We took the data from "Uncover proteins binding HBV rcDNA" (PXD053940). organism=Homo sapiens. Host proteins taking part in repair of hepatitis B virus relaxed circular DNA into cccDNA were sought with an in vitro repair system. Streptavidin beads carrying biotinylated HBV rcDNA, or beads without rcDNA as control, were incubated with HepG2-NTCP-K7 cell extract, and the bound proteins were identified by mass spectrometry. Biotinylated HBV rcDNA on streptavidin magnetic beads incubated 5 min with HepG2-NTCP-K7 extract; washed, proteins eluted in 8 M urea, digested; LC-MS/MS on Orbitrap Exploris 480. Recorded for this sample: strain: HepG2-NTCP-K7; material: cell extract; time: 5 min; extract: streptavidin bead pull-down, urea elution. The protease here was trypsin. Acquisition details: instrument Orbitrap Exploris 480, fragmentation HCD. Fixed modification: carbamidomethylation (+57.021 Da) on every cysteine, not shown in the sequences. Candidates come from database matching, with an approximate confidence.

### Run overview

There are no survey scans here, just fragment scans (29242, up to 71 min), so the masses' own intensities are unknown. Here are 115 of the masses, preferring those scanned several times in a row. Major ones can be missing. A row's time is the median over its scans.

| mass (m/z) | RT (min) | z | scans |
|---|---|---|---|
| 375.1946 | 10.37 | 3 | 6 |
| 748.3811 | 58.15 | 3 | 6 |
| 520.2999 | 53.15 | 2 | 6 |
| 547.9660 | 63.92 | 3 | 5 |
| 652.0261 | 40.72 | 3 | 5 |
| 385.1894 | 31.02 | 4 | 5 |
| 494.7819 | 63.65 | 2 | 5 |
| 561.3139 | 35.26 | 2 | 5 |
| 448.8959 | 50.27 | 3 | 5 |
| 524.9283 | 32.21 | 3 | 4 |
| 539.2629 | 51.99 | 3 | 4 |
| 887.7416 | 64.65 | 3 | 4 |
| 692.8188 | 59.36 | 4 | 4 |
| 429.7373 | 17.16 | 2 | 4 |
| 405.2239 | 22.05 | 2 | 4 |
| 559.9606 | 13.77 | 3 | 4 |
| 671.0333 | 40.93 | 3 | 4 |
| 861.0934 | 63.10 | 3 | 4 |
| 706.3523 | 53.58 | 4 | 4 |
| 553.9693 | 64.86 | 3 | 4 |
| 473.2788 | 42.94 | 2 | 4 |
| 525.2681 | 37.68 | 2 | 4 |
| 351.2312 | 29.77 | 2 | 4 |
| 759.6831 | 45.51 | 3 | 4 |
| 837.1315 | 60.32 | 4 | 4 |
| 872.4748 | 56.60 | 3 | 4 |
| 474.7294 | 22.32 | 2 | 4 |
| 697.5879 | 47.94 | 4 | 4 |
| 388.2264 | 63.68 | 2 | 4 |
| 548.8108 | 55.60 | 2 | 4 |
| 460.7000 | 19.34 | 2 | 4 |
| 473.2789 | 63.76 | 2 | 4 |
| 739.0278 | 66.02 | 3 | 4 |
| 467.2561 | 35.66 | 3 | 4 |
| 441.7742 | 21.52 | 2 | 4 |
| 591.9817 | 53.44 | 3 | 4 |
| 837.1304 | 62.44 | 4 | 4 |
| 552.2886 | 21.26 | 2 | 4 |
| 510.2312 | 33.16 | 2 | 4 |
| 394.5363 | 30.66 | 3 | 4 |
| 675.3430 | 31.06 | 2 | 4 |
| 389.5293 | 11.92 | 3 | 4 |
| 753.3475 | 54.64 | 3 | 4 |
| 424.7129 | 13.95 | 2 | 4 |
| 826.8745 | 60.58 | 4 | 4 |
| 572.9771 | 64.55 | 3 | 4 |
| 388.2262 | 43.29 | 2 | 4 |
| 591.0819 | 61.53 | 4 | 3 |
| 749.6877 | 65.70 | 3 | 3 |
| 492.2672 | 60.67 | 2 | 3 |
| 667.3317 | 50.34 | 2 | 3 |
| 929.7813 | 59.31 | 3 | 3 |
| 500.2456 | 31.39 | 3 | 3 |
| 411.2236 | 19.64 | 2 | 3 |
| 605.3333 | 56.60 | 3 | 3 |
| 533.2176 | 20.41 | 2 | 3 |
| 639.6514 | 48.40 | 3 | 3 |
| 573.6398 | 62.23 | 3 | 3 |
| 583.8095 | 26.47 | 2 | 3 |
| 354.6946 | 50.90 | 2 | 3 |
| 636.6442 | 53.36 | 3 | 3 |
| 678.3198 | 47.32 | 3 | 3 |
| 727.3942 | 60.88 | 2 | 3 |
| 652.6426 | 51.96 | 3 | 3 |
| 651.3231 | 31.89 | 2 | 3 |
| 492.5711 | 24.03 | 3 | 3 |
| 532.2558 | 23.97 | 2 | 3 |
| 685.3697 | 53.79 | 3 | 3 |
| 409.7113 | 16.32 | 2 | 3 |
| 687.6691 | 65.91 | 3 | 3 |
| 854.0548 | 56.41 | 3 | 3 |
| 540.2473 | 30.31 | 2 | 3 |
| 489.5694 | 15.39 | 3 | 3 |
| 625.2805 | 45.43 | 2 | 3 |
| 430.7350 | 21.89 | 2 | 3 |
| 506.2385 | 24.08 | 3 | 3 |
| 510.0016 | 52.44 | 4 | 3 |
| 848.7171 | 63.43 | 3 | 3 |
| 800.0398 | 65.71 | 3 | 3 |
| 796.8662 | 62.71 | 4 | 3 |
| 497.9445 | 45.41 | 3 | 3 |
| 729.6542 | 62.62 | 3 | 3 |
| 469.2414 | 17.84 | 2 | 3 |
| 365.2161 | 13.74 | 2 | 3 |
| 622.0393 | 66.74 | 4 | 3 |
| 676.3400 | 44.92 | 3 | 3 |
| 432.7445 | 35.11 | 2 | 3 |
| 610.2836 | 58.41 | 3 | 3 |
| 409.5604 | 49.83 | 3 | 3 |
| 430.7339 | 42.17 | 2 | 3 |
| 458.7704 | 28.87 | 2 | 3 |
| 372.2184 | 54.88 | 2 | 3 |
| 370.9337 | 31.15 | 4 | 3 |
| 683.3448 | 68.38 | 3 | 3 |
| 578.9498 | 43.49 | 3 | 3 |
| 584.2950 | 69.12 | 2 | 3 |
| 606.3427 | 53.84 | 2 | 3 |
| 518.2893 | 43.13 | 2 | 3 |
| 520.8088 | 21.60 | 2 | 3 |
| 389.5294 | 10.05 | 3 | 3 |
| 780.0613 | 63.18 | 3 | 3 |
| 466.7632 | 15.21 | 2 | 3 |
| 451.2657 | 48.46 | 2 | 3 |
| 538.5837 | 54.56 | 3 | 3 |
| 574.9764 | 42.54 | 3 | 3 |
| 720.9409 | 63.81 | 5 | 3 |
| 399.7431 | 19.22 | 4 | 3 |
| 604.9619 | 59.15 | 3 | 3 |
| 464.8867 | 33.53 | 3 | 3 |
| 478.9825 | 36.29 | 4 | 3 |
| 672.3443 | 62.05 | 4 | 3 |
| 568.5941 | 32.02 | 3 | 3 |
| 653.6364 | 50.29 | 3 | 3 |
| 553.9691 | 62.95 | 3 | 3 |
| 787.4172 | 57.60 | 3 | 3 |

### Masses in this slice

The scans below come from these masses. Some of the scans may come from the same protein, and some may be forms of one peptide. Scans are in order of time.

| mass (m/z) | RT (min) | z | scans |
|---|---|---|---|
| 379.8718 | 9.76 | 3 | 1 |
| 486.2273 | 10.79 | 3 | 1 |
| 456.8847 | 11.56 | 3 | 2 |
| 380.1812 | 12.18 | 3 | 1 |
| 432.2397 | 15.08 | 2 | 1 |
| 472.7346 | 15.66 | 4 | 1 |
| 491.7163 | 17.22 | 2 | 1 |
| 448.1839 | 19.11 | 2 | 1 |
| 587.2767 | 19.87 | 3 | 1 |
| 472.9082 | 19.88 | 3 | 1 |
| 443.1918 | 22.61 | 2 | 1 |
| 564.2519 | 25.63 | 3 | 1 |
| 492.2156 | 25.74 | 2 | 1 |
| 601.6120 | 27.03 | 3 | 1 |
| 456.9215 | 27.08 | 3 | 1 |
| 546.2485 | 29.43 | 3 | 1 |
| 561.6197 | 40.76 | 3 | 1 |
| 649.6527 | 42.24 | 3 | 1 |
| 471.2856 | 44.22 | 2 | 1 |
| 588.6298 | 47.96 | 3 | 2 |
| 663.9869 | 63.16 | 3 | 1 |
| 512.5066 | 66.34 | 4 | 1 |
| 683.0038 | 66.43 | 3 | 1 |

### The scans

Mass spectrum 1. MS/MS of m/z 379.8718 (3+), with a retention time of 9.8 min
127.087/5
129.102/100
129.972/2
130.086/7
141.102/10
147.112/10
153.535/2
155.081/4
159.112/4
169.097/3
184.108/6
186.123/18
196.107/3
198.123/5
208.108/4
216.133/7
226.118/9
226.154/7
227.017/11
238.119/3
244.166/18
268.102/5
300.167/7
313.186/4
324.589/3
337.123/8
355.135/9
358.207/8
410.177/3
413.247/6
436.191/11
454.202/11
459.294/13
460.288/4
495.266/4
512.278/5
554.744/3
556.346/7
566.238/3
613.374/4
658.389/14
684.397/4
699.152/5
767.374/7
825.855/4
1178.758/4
Ranked matches:
#1 [Carbamyl]-SHSVAGPSKPK (0.90)
Identified fragments:
| m/z | ion |
|---|---|
| 129.102 | y1-H2O |
| 130.086 | y1-NH3 |
| 147.112 | y1 |
| 226.118 | internal-AGP |
| 226.154 | y2-H2O |
| 244.166 | y2 |
| 268.102 | b2 |
| 313.186 | internal-PSK |
| 337.123 | b3-H2O |
| 355.135 | b3 |
| 436.191 | b4-H2O |
| 454.202 | b4 |
| 459.294 | y4 |
| 556.346 | y5 |
| 613.374 | y6 |
| 684.397 | y7 |

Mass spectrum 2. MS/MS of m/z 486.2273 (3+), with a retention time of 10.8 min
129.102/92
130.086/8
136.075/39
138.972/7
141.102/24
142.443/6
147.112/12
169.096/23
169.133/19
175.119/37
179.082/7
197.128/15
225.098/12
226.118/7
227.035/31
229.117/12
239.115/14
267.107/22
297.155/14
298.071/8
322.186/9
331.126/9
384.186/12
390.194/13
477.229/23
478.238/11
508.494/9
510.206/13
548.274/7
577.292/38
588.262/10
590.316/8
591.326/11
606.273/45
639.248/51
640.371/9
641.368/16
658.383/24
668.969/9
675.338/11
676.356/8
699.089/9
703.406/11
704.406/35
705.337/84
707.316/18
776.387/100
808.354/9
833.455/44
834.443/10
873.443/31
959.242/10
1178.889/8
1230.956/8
Ranked matches:
#1 SHNGNELVESNEK (0.99)
Identified fragments:
| m/z | ion |
|---|---|
| 129.102 | y1-H2O |
| 130.086 | y1-NH3 |
| 147.112 | y1 |
| 225.098 | b2 |
| 239.115 | y4++ |
| 331.126 | internal-ESN |
| 390.194 | y3 |
| 477.229 | y4 |
| 510.206 | b5 |
| 588.262 | y5-H2O |
| 606.273 | y5 |
| 639.248 | b6 |
| 705.337 | y6 |

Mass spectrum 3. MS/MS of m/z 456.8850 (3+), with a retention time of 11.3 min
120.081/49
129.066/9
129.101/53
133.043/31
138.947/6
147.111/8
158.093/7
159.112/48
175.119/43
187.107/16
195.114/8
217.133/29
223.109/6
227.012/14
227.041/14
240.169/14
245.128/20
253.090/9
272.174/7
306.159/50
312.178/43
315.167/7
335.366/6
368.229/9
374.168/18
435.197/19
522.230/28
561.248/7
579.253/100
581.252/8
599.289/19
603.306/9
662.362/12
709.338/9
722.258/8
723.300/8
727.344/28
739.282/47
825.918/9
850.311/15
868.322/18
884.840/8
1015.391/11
Ranked matches:
#1 KKPFECGSEMR (0.99)
Identified fragments:
| m/z | ion |
|---|---|
| 120.081 | immonium F |
| 129.101 | b2++ |
| 133.043 | immonium C(cam) |
| 158.093 | y1-NH3 |
| 175.119 | y1 |
| 217.133 | internal-PF-CO |
| 240.169 | b2-NH3 |
| 245.128 | internal-PF |
| 306.159 | y2 |
| 374.168 | internal-PFE |
| 435.197 | y3 |
| 522.230 | y4 |
| 561.248 | y5-H2O |
| 579.253 | y5 |
| 722.258 | y6-NH3 |
| 739.282 | y6 |
| 850.311 | y7-H2O |
| 868.322 | y7 |
| 1015.391 | y8 |

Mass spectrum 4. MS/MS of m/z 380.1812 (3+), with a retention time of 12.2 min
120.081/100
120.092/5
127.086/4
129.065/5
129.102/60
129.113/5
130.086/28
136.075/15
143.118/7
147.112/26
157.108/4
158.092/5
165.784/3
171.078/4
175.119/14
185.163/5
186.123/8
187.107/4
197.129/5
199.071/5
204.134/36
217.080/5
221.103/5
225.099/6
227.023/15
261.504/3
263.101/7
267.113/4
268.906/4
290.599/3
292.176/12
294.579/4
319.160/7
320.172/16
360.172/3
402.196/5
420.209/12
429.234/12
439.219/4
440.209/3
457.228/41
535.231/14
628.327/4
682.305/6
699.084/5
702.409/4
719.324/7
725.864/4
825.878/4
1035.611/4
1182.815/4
Ranked matches:
#1 RYHFDTDGK (0.99)
Identified fragments:
| m/z | ion |
|---|---|
| 120.081 | immonium F |
| 129.102 | y1-H2O |
| 129.113 | a1 |
| 130.086 | y1-NH3 |
| 136.075 | immonium Y |
| 147.112 | y1 |
| 186.123 | y2-H2O |
| 187.107 | y2-NH3 |
| 199.071 | internal-DT-H2O |
| 204.134 | y2 |
| 217.080 | internal-DT |
| 263.101 | internal-FD |
| 292.176 | a2 |
| 319.160 | y3 |
| 320.172 | b2 |
| 360.172 | b5++ |
| 402.196 | y4-H2O |
| 420.209 | y4 |
| 429.234 | a3 |
| 439.219 | b3-H2O |
| 440.209 | b3-NH3 |
| 457.228 | b3 |
| 535.231 | y5 |
| 682.305 | y6 |
| 719.324 | b5 |

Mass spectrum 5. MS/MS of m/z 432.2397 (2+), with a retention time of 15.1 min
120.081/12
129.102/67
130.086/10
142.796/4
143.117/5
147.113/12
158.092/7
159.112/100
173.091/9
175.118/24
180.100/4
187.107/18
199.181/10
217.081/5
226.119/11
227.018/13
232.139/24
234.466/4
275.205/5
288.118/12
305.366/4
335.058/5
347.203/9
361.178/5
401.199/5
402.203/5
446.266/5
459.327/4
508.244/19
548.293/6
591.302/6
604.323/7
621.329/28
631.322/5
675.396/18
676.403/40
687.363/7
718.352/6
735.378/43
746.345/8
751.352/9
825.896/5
Ranked matches:
#1 KNLFEGR (0.99)
Identified fragments:
| m/z | ion |
|---|---|
| 120.081 | immonium F |
| 158.092 | y1-NH3 |
| 175.118 | y1 |
| 226.119 | b2-NH3 |
| 232.139 | y2 |
| 361.178 | y3 |
| 508.244 | y4 |
| 621.329 | y5 |
| 718.352 | y6-NH3 |
| 735.378 | y6 |

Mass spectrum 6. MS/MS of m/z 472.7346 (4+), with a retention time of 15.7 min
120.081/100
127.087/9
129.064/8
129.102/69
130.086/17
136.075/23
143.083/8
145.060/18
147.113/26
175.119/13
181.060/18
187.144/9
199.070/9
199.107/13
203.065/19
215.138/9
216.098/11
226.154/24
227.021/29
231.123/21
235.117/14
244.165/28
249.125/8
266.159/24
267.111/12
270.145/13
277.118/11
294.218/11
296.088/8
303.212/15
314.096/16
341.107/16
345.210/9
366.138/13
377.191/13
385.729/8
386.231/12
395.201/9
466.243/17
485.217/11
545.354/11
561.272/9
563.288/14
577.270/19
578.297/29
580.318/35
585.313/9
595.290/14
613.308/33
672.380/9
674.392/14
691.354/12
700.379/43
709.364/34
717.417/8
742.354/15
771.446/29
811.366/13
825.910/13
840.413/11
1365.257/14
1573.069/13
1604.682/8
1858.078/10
Ranked matches:
#1 KPHNTIQDNMENYRK (0.99)
Identified fragments:
| m/z | ion |
|---|---|
| 129.102 | y1-H2O |
| 130.086 | y1-NH3 |
| 136.075 | immonium Y |
| 147.113 | y1 |
| 226.154 | b2 |
| 303.212 | y2 |
| 345.210 | b3-H2O |
| 466.243 | internal-HNTI |
| 561.272 | b5-NH3 |
| 563.288 | y4-NH3 |
| 578.297 | b5 |
| 580.318 | y4 |
| 691.354 | y5-H2O |
| 709.364 | y5 |
| 840.413 | y6 |

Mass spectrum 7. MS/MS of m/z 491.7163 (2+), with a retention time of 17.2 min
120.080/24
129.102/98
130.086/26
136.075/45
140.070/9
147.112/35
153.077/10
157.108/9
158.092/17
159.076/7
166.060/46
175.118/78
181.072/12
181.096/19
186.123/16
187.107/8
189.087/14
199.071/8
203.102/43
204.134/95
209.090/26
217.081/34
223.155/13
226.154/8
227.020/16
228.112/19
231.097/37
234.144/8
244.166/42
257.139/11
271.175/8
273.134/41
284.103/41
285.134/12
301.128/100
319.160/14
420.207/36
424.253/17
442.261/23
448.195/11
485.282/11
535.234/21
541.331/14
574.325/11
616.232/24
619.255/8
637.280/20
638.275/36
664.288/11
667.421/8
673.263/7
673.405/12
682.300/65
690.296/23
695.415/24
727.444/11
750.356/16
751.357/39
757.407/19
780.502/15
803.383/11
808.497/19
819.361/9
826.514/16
Against scan 4, the neutral mass is about 156.10 Da lighter. Shared peaks include scan 4's y1, y2, y3, y4, y5 and y6. Shifted by that mass: that scan's b3 to 301.128 (b2 here).
Ranked matches:
#1 YHFDTDGK (0.99)
Identified fragments:
| m/z | ion |
|---|---|
| 120.080 | immonium F |
| 129.102 | y1-H2O |
| 130.086 | y1-NH3 |
| 136.075 | immonium Y |
| 147.112 | y1 |
| 186.123 | y2-H2O |
| 187.107 | y2-NH3 |
| 204.134 | y2 |
| 273.134 | a2 |
| 301.128 | b2 |
| 319.160 | y3 |
| 420.207 | y4 |
| 448.195 | b3 |
| 535.234 | y5 |
| 664.288 | y6-H2O |
| 682.300 | y6 |
| 819.361 | y7 |

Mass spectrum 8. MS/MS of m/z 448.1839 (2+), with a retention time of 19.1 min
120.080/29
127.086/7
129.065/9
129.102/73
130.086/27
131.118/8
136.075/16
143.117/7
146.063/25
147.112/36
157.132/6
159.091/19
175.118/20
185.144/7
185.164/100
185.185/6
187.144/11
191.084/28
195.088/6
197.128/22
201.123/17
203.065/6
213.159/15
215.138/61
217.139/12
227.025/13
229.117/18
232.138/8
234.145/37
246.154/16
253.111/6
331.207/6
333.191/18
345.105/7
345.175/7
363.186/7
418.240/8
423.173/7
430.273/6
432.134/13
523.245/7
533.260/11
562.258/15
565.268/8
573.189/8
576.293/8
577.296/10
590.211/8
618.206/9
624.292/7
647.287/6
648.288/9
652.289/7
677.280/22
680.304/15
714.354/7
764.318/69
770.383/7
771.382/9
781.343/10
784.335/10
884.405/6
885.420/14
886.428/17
Ranked matches:
#1 MSDDNWK (0.98)
Identified fragments:
| m/z | ion |
|---|---|
| 129.102 | y1-H2O |
| 130.086 | y1-NH3 |
| 147.112 | y1 |
| 159.091 | immonium W |
| 191.084 | a2 |
| 333.191 | y2 |
| 345.105 | internal-DDN |
| 432.134 | internal-SDDN |
| 562.258 | y4 |
| 677.280 | y5 |
| 764.318 | y6 |

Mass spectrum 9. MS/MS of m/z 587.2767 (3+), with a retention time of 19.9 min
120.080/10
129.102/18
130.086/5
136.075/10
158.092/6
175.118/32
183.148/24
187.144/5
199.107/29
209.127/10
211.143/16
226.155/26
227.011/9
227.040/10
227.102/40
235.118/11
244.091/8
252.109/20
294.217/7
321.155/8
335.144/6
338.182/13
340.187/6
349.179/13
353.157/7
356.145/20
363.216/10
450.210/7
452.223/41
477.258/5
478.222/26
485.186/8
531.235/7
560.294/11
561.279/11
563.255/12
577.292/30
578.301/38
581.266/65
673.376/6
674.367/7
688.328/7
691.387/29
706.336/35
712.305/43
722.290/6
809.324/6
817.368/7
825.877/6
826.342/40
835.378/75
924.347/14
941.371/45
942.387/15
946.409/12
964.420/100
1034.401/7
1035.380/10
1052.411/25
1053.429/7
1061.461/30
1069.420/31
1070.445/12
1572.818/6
Relative to scan 6, this peptide measures about 128.10 Da lighter. The peaks in common include that scan's b2 and b5. Shifted by that mass: that scan's y4 to 452.223 (y3 here), y5 to 581.266 (y4 here), y6 to 712.305 (y5 here).
Ranked matches:
#1 KPHNTIQDNMENYR (0.99)
Identified fragments:
| m/z | ion |
|---|---|
| 136.075 | immonium Y |
| 158.092 | y1-NH3 |
| 175.118 | y1 |
| 209.127 | b2-NH3 |
| 226.155 | b2 |
| 235.118 | internal-PH |
| 244.091 | internal-QD |
| 252.109 | internal-HN |
| 321.155 | y2-NH3 |
| 335.144 | internal-HNT-H2O |
| 338.182 | y2 |
| 353.157 | internal-HNT |
| 363.216 | b3 |
| 450.210 | internal-PHNT |
| 452.223 | y3 |
| 477.258 | b4 |
| 560.294 | b5-H2O |
| 561.279 | b5-NH3 |
| 563.255 | y4-H2O |
| 578.301 | b5 |
| 581.266 | y4 |
| 673.376 | b6-H2O |
| 674.367 | b6-NH3 |
| 691.387 | b6 |
| 712.305 | y5 |
| 809.324 | y6-NH3 |
| 826.342 | y6 |
| 924.347 | y7-NH3 |
| 941.371 | y7 |
| 1052.411 | y8-NH3 |
| 1069.420 | y8 |
Probably co-isolated: LPEEEVESSR/2 at m/z 587.78, with b2 211.143, b3 340.187, y3 349.179, y4 478.222, y5 577.292, y6 706.336, y7 835.378, y8 964.420

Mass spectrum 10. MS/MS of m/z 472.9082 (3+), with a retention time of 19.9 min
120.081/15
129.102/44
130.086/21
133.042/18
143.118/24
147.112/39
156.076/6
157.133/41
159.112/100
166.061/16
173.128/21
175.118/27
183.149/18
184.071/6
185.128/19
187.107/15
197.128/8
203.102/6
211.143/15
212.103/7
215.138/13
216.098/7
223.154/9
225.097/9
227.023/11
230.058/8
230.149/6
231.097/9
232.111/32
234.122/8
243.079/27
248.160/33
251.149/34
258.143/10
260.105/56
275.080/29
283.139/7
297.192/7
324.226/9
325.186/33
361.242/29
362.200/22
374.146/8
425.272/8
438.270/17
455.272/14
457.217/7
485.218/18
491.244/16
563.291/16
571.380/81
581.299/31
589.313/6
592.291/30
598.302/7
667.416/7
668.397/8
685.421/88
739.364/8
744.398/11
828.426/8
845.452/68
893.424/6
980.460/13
Ranked matches:
#1 SVIHSGPFTESQK (0.99)
Identified fragments:
| m/z | ion |
|---|---|
| 120.081 | immonium F |
| 129.102 | y1-H2O |
| 130.086 | y1-NH3 |
| 147.112 | y1 |
| 159.112 | a2 |
| 187.107 | b2 |
| 258.143 | y2-NH3 |
| 362.200 | y3 |
| 491.244 | y4 |
| 563.291 | b6-H2O |
| 581.299 | b6 |
| 592.291 | y5 |
| 739.364 | y6 |
| 893.424 | y8 |
| 980.460 | y9 |
Probably co-isolated: VCNPIITK/2 at m/z 472.77, with y2 248.160, b2 260.105, y3 361.242, b3 374.146, y5 571.380, y6 685.421, y7 845.452

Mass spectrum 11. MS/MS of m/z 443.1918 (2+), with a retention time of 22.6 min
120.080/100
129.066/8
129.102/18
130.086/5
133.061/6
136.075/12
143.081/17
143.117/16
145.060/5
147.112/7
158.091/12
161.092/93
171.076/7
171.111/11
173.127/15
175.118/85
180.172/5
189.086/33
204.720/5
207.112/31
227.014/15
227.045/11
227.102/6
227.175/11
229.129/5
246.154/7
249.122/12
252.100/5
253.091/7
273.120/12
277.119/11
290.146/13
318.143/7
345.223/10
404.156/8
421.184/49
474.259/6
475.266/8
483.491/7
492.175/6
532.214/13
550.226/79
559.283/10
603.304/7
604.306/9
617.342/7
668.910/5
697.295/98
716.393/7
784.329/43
Ranked matches:
#1 TSFEMDR (0.99)
Identified fragments:
| m/z | ion |
|---|---|
| 120.080 | immonium F |
| 158.091 | y1-NH3 |
| 161.092 | a2 |
| 171.076 | b2-H2O |
| 175.118 | y1 |
| 189.086 | b2 |
| 249.122 | internal-FE-CO |
| 273.120 | y2-NH3 |
| 277.119 | internal-FE |
| 290.146 | y2 |
| 318.143 | b3-H2O |
| 404.156 | y3-NH3 |
| 421.184 | y3 |
| 532.214 | y4-H2O |
| 550.226 | y4 |
| 697.295 | y5 |
| 784.329 | y6 |

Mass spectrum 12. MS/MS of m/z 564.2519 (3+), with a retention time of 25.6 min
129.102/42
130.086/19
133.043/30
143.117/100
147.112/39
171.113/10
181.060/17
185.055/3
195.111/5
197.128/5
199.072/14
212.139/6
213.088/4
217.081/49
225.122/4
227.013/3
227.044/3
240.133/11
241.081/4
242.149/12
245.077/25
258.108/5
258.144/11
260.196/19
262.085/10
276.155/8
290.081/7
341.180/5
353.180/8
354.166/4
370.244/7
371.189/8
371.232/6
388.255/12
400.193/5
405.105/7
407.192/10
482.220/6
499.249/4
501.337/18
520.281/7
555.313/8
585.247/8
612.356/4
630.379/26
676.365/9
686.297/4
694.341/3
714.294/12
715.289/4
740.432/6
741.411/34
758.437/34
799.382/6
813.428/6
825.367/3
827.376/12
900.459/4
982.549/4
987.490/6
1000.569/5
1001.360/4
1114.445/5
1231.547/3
Ranked matches:
#1 GICEDESSHGVIMEK (0.99)
Identified fragments:
| m/z | ion |
|---|---|
| 129.102 | y1-H2O |
| 130.086 | y1-NH3 |
| 133.043 | immonium C(cam) |
| 143.117 | a2 |
| 147.112 | y1 |
| 171.113 | b2 |
| 258.144 | y2-H2O |
| 276.155 | y2 |
| 405.105 | internal-CED |
| 407.192 | y3 |
| 520.281 | y4 |
| 676.365 | y6 |
| 813.428 | y7 |
| 900.459 | y8 |
| 987.490 | y9 |
| 1231.547 | y11 |

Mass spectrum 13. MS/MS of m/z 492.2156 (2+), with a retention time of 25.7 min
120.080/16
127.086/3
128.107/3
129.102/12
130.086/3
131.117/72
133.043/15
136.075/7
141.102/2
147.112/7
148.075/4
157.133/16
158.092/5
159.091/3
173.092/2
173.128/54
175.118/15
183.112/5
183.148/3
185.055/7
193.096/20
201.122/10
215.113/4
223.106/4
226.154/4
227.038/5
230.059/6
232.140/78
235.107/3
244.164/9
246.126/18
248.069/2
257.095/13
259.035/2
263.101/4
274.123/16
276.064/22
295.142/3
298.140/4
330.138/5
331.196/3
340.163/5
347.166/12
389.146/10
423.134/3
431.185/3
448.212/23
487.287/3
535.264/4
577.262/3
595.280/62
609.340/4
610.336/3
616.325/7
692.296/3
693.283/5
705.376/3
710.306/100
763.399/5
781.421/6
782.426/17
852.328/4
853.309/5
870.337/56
Ranked matches:
#1 LCDFTDGR (0.99)
Identified fragments:
| m/z | ion |
|---|---|
| 120.080 | immonium F |
| 133.043 | immonium C(cam) |
| 158.092 | y1-NH3 |
| 175.118 | y1 |
| 215.113 | y2-NH3 |
| 232.140 | y2 |
| 235.107 | internal-DF-CO |
| 246.126 | a2 |
| 248.069 | internal-CD-CO |
| 263.101 | internal-DF |
| 274.123 | b2 |
| 276.064 | internal-CD |
| 330.138 | y3-NH3 |
| 347.166 | y3 |
| 389.146 | b3 |
| 423.134 | internal-CDF |
| 431.185 | y4-NH3 |
| 448.212 | y4 |
| 595.280 | y5 |
| 692.296 | y6-H2O |
| 693.283 | y6-NH3 |
| 710.306 | y6 |
| 852.328 | y7-H2O |
| 853.309 | y7-NH3 |
| 870.337 | y7 |

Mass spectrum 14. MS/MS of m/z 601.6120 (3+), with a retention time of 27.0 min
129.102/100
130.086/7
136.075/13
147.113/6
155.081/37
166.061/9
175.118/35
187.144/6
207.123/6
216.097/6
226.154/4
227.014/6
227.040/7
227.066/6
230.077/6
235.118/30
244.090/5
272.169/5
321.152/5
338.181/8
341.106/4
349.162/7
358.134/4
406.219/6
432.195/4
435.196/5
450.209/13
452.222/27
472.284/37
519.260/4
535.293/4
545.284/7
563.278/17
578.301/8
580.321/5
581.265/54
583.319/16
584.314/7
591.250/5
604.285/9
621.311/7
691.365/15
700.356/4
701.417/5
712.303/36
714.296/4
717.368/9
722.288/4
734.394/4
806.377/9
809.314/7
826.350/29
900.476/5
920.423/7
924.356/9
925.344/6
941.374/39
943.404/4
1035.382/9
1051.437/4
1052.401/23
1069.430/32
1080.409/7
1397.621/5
Ranked matches:
#1 K[Carbamyl]PHNTIQDNMENYR (0.45)
#2 [Carbamyl]-KPHNTIQDNMENYR (0.20)
The peaks do not settle the modification site.
Identified fragments under the best match:
| m/z | ion |
|---|---|
| 136.075 | immonium Y |
| 175.118 | y1 |
| 207.123 | internal-PH-CO |
| 216.097 | internal-NT |
| 230.077 | internal-DN |
| 235.118 | internal-PH |
| 244.090 | internal-QD |
| 321.152 | y2-NH3 |
| 338.181 | y2 |
| 349.162 | internal-PHN |
| 358.134 | internal-QDN |
| 406.219 | b3 |
| 435.196 | y3-NH3 |
| 450.209 | internal-PHNT |
| 452.222 | y3 |
| 581.265 | y4 |
| 604.285 | b5-NH3 |
| 621.311 | b5 |
| 712.303 | y5 |
| 717.368 | b6-NH3 |
| 734.394 | b6 |
| 809.314 | y6-NH3 |
| 826.350 | y6 |
| 924.356 | y7-NH3 |
| 941.374 | y7 |
| 1051.437 | y8-H2O |
| 1052.401 | y8-NH3 |
| 1069.430 | y8 |
| 1397.621 | y11 |

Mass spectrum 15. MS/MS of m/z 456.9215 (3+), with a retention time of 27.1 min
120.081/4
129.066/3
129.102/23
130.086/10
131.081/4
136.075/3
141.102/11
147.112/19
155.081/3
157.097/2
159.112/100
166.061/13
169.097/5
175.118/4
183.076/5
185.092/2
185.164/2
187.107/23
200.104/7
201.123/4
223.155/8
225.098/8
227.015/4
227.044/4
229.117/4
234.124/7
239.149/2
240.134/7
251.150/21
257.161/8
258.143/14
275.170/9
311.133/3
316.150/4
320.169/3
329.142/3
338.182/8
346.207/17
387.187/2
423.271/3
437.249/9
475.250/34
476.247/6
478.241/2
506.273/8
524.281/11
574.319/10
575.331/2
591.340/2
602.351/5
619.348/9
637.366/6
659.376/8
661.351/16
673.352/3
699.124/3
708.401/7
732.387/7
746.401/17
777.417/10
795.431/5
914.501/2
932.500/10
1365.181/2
Ranked matches:
#1 SVIHSLASVEAQK (0.99)
Identified fragments:
| m/z | ion |
|---|---|
| 129.102 | y1-H2O |
| 130.086 | y1-NH3 |
| 147.112 | y1 |
| 159.112 | a2 |
| 169.097 | b2-H2O |
| 187.107 | b2 |
| 200.104 | internal-AQ |
| 201.123 | internal-SL |
| 223.155 | internal-IH-CO |
| 225.098 | internal-HS |
| 229.117 | internal-VE |
| 251.150 | internal-IH |
| 257.161 | y2-H2O |
| 258.143 | y2-NH3 |
| 275.170 | y2 |
| 311.133 | internal-EAQ-H2O |
| 316.150 | internal-SVE |
| 320.169 | internal-IHS-H2O |
| 329.142 | internal-EAQ |
| 338.182 | internal-IHS |
| 346.207 | y3 |
| 387.187 | internal-ASVE |
| 437.249 | b4 |
| 475.250 | y4 |
| 506.273 | b5-H2O |
| 524.281 | b5 |
| 574.319 | y5 |
| 619.348 | b6-H2O |
| 637.366 | b6 |
| 661.351 | y6 |
| 708.401 | b7 |
| 732.387 | y7 |
| 777.417 | b8-H2O |
| 795.431 | b8 |
| 932.500 | y9 |

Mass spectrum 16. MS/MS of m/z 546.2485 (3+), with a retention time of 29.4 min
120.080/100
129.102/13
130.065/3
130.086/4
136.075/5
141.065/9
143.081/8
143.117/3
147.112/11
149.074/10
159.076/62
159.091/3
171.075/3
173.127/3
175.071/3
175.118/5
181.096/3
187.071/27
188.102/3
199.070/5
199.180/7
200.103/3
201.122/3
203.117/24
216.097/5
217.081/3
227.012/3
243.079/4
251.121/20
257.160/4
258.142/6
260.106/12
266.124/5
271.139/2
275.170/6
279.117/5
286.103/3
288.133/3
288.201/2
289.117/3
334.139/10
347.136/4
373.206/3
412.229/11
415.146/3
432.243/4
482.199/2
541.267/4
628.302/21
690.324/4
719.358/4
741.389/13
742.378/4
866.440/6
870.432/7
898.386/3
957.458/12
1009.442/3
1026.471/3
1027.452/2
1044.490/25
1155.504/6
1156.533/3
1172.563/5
Ranked matches:
#1 DAFMQSSELSEHQK (0.99)
Identified fragments:
| m/z | ion |
|---|---|
| 120.080 | immonium F |
| 129.102 | y1-H2O |
| 130.086 | y1-NH3 |
| 147.112 | y1 |
| 159.076 | a2 |
| 173.127 | internal-LS-CO |
| 175.071 | internal-SS |
| 187.071 | b2 |
| 188.102 | internal-QS-CO |
| 199.070 | internal-SE-H2O |
| 201.122 | internal-LS |
| 216.097 | internal-QS |
| 217.081 | internal-SE |
| 251.121 | internal-FM-CO |
| 257.160 | y2-H2O |
| 258.142 | y2-NH3 |
| 260.106 | internal-MQ |
| 266.124 | internal-HQ |
| 271.139 | y4++ |
| 275.170 | y2 |
| 279.117 | internal-FM |
| 334.139 | b3 |
| 347.136 | internal-MQS |
| 412.229 | y3 |
| 482.199 | internal-SEHQ |
| 541.267 | y4 |
| 628.302 | y5 |
| 741.389 | y6 |
| 870.432 | y7 |
| 957.458 | y8 |
| 1026.471 | y9-H2O |
| 1044.490 | y9 |
| 1172.563 | y10 |

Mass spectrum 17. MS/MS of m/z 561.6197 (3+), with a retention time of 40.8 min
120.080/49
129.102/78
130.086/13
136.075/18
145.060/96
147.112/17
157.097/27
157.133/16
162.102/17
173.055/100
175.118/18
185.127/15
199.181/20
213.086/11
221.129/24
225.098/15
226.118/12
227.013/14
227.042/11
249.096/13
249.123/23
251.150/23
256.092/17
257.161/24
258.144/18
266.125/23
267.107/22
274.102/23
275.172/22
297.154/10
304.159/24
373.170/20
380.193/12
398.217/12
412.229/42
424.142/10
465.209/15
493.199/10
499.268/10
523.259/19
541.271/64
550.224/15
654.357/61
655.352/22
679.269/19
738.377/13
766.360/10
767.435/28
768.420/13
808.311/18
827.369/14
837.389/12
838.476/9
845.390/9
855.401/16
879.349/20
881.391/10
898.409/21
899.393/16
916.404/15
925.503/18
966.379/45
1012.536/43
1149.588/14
Ranked matches:
#1 [Carbamyl]-ETFLHSSALIEHQK (0.90)
Identified fragments:
| m/z | ion |
|---|---|
| 120.080 | immonium F |
| 129.102 | y1-H2O |
| 130.086 | y1-NH3 |
| 145.060 | a1 |
| 147.112 | y1 |
| 157.133 | internal-AL-CO |
| 173.055 | b1 |
| 185.127 | internal-AL |
| 221.129 | internal-TF-CO |
| 225.098 | internal-HS |
| 249.096 | internal-EH-H2O |
| 249.123 | internal-TF |
| 251.150 | internal-LH |
| 256.092 | b2-H2O |
| 257.161 | y2-H2O |
| 258.144 | y2-NH3 |
| 266.125 | internal-HQ |
| 267.107 | internal-EH |
| 274.102 | b2 |
| 275.172 | y2 |
| 380.193 | internal-IEH |
| 398.217 | internal-FLH |
| 412.229 | y3 |
| 499.268 | internal-TFLH |
| 523.259 | y4-H2O |
| 541.271 | y4 |
| 654.357 | y5 |
| 767.435 | y6 |
| 827.369 | b7-H2O |
| 838.476 | y7 |
| 845.390 | b7 |
| 898.409 | b8-H2O |
| 916.404 | b8 |
| 925.503 | y8 |
| 1012.536 | y9 |
| 1149.588 | y10 |

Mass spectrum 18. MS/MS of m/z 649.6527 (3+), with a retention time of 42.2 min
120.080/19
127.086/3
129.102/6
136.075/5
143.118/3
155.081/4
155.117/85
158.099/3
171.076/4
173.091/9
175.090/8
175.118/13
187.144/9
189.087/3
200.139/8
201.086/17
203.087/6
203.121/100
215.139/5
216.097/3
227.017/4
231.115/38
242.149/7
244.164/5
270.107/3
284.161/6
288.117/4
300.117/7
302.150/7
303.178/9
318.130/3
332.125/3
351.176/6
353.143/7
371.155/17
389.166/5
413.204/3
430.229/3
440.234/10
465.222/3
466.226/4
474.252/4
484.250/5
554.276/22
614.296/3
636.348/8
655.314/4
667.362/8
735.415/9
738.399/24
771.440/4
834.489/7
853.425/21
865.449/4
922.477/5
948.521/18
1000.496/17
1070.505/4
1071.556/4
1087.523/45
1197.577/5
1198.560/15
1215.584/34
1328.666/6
Ranked matches:
#1 VMAESTIQSFDAINHQR (0.99)
Identified fragments:
| m/z | ion |
|---|---|
| 120.080 | immonium F |
| 171.076 | internal-ST-H2O |
| 173.091 | internal-AE-CO |
| 175.118 | y1 |
| 187.144 | internal-TI-CO |
| 189.087 | internal-ST |
| 201.086 | internal-AE |
| 203.121 | a2 |
| 215.139 | internal-TI |
| 216.097 | internal-QS |
| 231.115 | b2 |
| 242.149 | internal-IQ |
| 270.107 | internal-AES-H2O |
| 288.117 | internal-AES |
| 300.117 | internal-EST-H2O |
| 302.150 | b3 |
| 303.178 | y2 |
| 318.130 | internal-EST |
| 332.125 | internal-MAE |
| 389.166 | internal-AEST |
| 430.229 | internal-STIQ |
| 440.234 | y3 |
| 554.276 | y4 |
| 667.362 | y5 |
| 738.399 | y6 |
| 853.425 | y7 |
| 1000.496 | y8 |
| 1070.505 | y9-NH3 |
| 1087.523 | y9 |
| 1197.577 | y10-H2O |
| 1198.560 | y10-NH3 |
| 1215.584 | y10 |
| 1328.666 | y11 |

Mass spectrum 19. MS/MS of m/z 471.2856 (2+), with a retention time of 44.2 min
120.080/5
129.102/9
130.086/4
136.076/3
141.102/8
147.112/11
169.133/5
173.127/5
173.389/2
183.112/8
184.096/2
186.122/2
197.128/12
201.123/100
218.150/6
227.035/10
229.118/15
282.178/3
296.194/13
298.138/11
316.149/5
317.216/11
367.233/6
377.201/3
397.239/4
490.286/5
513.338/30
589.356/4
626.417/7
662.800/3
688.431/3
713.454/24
Ranked matches:
#1 DLSLPVVAK (0.99)
Identified fragments:
| m/z | ion |
|---|---|
| 129.102 | y1-H2O |
| 130.086 | y1-NH3 |
| 147.112 | y1 |
| 169.133 | internal-PV-CO |
| 197.128 | internal-PV |
| 201.123 | a2 |
| 218.150 | y2 |
| 229.118 | b2 |
| 296.194 | internal-PVV |
| 298.138 | b3-H2O |
| 316.149 | b3 |
| 317.216 | y3 |
| 367.233 | internal-PVVA |
| 513.338 | y5 |
| 626.417 | y6 |
| 713.454 | y7 |

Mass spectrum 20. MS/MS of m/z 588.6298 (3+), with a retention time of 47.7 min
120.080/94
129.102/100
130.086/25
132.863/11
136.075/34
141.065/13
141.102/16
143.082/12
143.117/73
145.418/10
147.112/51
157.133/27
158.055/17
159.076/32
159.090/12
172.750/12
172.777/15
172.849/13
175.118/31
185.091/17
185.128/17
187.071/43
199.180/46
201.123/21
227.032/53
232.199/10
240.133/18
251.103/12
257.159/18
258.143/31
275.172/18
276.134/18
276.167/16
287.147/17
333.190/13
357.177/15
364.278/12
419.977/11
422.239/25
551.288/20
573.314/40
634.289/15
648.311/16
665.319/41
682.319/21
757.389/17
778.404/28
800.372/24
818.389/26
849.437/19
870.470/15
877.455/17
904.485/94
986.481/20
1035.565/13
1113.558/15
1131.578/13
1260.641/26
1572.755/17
Ranked matches: unknown

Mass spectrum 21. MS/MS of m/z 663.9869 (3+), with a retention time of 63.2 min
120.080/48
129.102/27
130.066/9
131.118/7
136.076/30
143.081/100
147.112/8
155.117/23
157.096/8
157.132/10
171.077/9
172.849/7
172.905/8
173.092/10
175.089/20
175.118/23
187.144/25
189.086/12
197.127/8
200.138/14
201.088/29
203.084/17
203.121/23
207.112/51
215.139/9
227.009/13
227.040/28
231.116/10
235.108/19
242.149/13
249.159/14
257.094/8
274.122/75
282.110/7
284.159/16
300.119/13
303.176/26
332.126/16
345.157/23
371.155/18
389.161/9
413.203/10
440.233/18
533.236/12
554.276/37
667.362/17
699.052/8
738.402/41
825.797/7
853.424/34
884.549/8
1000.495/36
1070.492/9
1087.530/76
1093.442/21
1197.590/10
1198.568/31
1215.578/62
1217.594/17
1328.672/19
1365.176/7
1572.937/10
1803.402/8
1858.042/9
Relative to scan 18, this peptide measures about 43.00 Da heavier. Shared peaks include scan 18's y4, y5, y6, y7, y8, y9, y10 and y11. Moved by the same mass: that scan's b2 to 274.122, b3 to 345.157.
Ranked matches:
#1 [Carbamyl]-VMAESTIQSFDAINHQR (0.85)
Identified fragments:
| m/z | ion |
|---|---|
| 120.080 | immonium F |
| 143.081 | b1 |
| 171.077 | internal-ST-H2O |
| 173.092 | internal-AE-CO |
| 175.089 | internal-MA-CO |
| 175.118 | y1 |
| 187.144 | internal-TI-CO |
| 189.086 | internal-ST |
| 197.127 | internal-TI-H2O |
| 201.088 | internal-AE |
| 203.084 | internal-MA |
| 207.112 | internal-SF-CO |
| 215.139 | internal-TI |
| 235.108 | internal-SF |
| 242.149 | internal-IQ |
| 274.122 | b2 |
| 303.176 | y2 |
| 332.126 | internal-MAE |
| 345.157 | b3 |
| 440.233 | y3 |
| 554.276 | y4 |
| 667.362 | y5 |
| 738.402 | y6 |
| 853.424 | y7 |
| 1000.495 | y8 |
| 1070.492 | y9-NH3 |
| 1087.530 | y9 |
| 1197.590 | y10-H2O |
| 1198.568 | y10-NH3 |
| 1215.578 | y10 |
| 1328.672 | y11 |

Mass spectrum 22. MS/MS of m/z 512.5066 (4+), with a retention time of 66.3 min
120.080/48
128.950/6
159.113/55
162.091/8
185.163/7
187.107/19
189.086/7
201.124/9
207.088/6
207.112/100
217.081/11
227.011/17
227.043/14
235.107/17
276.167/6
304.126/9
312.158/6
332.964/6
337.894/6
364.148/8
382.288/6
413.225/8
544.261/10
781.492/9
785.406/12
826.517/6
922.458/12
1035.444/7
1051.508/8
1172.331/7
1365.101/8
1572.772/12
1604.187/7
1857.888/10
Ranked matches:
#1 SFSVISEFVEHQIMHTR (0.90)
Identified fragments:
| m/z | ion |
|---|---|
| 120.080 | immonium F |
| 159.113 | internal-SV-CO |
| 187.107 | internal-SV |
| 189.086 | internal-SE-CO |
| 201.124 | internal-IS |
| 207.112 | y3++ |
| 217.081 | internal-SE |
| 235.107 | b2 |
| 276.167 | y2 |
| 304.126 | b3-H2O |
| 364.148 | internal-SEF |
| 413.225 | y3 |
| 544.261 | y4 |
| 785.406 | y6 |
| 922.458 | y7 |
| 1051.508 | y8 |

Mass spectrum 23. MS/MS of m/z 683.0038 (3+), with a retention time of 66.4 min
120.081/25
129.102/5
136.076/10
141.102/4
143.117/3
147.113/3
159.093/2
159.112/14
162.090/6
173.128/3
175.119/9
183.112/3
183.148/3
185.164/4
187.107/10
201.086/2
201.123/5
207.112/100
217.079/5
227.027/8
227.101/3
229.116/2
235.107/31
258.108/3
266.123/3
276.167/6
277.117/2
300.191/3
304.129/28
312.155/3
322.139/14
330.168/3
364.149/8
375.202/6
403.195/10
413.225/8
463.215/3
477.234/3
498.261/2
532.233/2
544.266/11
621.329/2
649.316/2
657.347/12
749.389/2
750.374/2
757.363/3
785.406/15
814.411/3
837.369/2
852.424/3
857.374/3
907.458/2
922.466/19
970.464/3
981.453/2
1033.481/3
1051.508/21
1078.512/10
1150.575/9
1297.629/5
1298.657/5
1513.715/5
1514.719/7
Same neutral mass as scan 22, in a different charge state and at about the same time. The peaks in common include that scan's b2, y2, y3, y3++, y4, y6, y7 and y8.
Ranked matches:
#1 SFSVISEFVEHQIMHTR (0.99)
Identified fragments:
| m/z | ion |
|---|---|
| 120.081 | immonium F |
| 159.112 | internal-SV-CO |
| 173.128 | internal-IS-CO |
| 175.119 | y1 |
| 183.112 | internal-IS-H2O |
| 187.107 | internal-SV |
| 201.123 | internal-IS |
| 207.112 | y3++ |
| 217.079 | internal-SE |
| 229.116 | internal-VE |
| 235.107 | b2 |
| 266.123 | internal-HQ |
| 276.167 | y2 |
| 277.117 | internal-EF |
| 300.191 | internal-SVI |
| 304.129 | b3-H2O |
| 312.155 | internal-ISE-H2O |
| 322.139 | b3 |
| 330.168 | internal-ISE |
| 364.149 | internal-SEF |
| 403.195 | b4-H2O |
| 413.225 | y3 |
| 463.215 | internal-SEFV |
| 477.234 | internal-ISEF |
| 544.266 | y4 |
| 621.329 | b6 |
| 649.316 | y10++ |
| 657.347 | y5 |
| 750.374 | b7 |
| 757.363 | y12++ |
| 785.406 | y6 |
| 922.466 | y7 |
| 1051.508 | y8 |
| 1150.575 | y9 |
| 1297.629 | y10 |
| 1513.715 | y12 |
| 1514.719 | y12 iso1 |

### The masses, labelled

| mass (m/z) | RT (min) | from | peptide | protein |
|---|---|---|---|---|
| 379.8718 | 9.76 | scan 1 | [Carbamyl]-SHSVAGPSKPK | PEG3 |
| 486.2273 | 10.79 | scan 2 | SHNGNELVESNEK | PEG3 |
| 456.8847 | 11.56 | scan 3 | KKPFECGSEMR | PEG3 |
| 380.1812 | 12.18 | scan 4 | RYHFDTDGK | PEG3 |
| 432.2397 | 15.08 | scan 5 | KNLFEGR | PEG3 |
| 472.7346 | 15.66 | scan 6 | KPHNTIQDNMENYRK | PEG3 (or a close relative) |
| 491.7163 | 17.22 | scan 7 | YHFDTDGK | PEG3 |
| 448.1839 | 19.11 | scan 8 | MSDDNWK | PEG3 |
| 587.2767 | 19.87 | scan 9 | KPHNTIQDNMENYR | PEG3 (or a close relative) |
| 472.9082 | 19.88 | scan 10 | SVIHSGPFTESQK | PEG3 |
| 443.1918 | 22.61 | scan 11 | TSFEMDR | PEG3 (or a close relative) |
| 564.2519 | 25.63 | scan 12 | GICEDESSHGVIMEK | PEG3 |
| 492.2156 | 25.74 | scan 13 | LCDFTDGR | PEG3 |
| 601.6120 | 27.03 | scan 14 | K[Carbamyl]PHNTIQDNMENYR (only a guess) | PEG3 (or a close relative), if the peptide is right |
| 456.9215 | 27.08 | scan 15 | SVIHSLASVEAQK | PEG3 |
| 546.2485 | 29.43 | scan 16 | DAFMQSSELSEHQK | PEG3 |
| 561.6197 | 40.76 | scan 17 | [Carbamyl]-ETFLHSSALIEHQK | PEG3 |
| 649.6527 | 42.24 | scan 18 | VMAESTIQSFDAINHQR | PEG3 |
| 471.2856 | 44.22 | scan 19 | DLSLPVVAK | PEG3 (or a close relative) |
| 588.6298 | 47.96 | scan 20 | no label | - |
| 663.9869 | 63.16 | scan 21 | [Carbamyl]-VMAESTIQSFDAINHQR | PEG3 |
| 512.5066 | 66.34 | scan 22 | SFSVISEFVEHQIMHTR | PEG3 |
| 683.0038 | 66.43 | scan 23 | SFSVISEFVEHQIMHTR | PEG3 |

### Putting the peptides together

- Scans 1, 2, 3, 4, 5, 6, 7, 8, 9, 10, 11, 12, 13, 15, 16, 17, 18, 19, 21, 22 and 23: 19 peptides of Paternally-expressed gene 3 protein (PEG3, Q9GZU2). These scans cover residues 194-209, 239-253, 303-317, 344-350, 393-401, 413-423, 460-476, 570-583, 684-705, 710-716, 721-733, 777-817 and 846-858 of its 1588 residues. 4 of the peptides could also come from a close relative. Scan 14 may belong here too.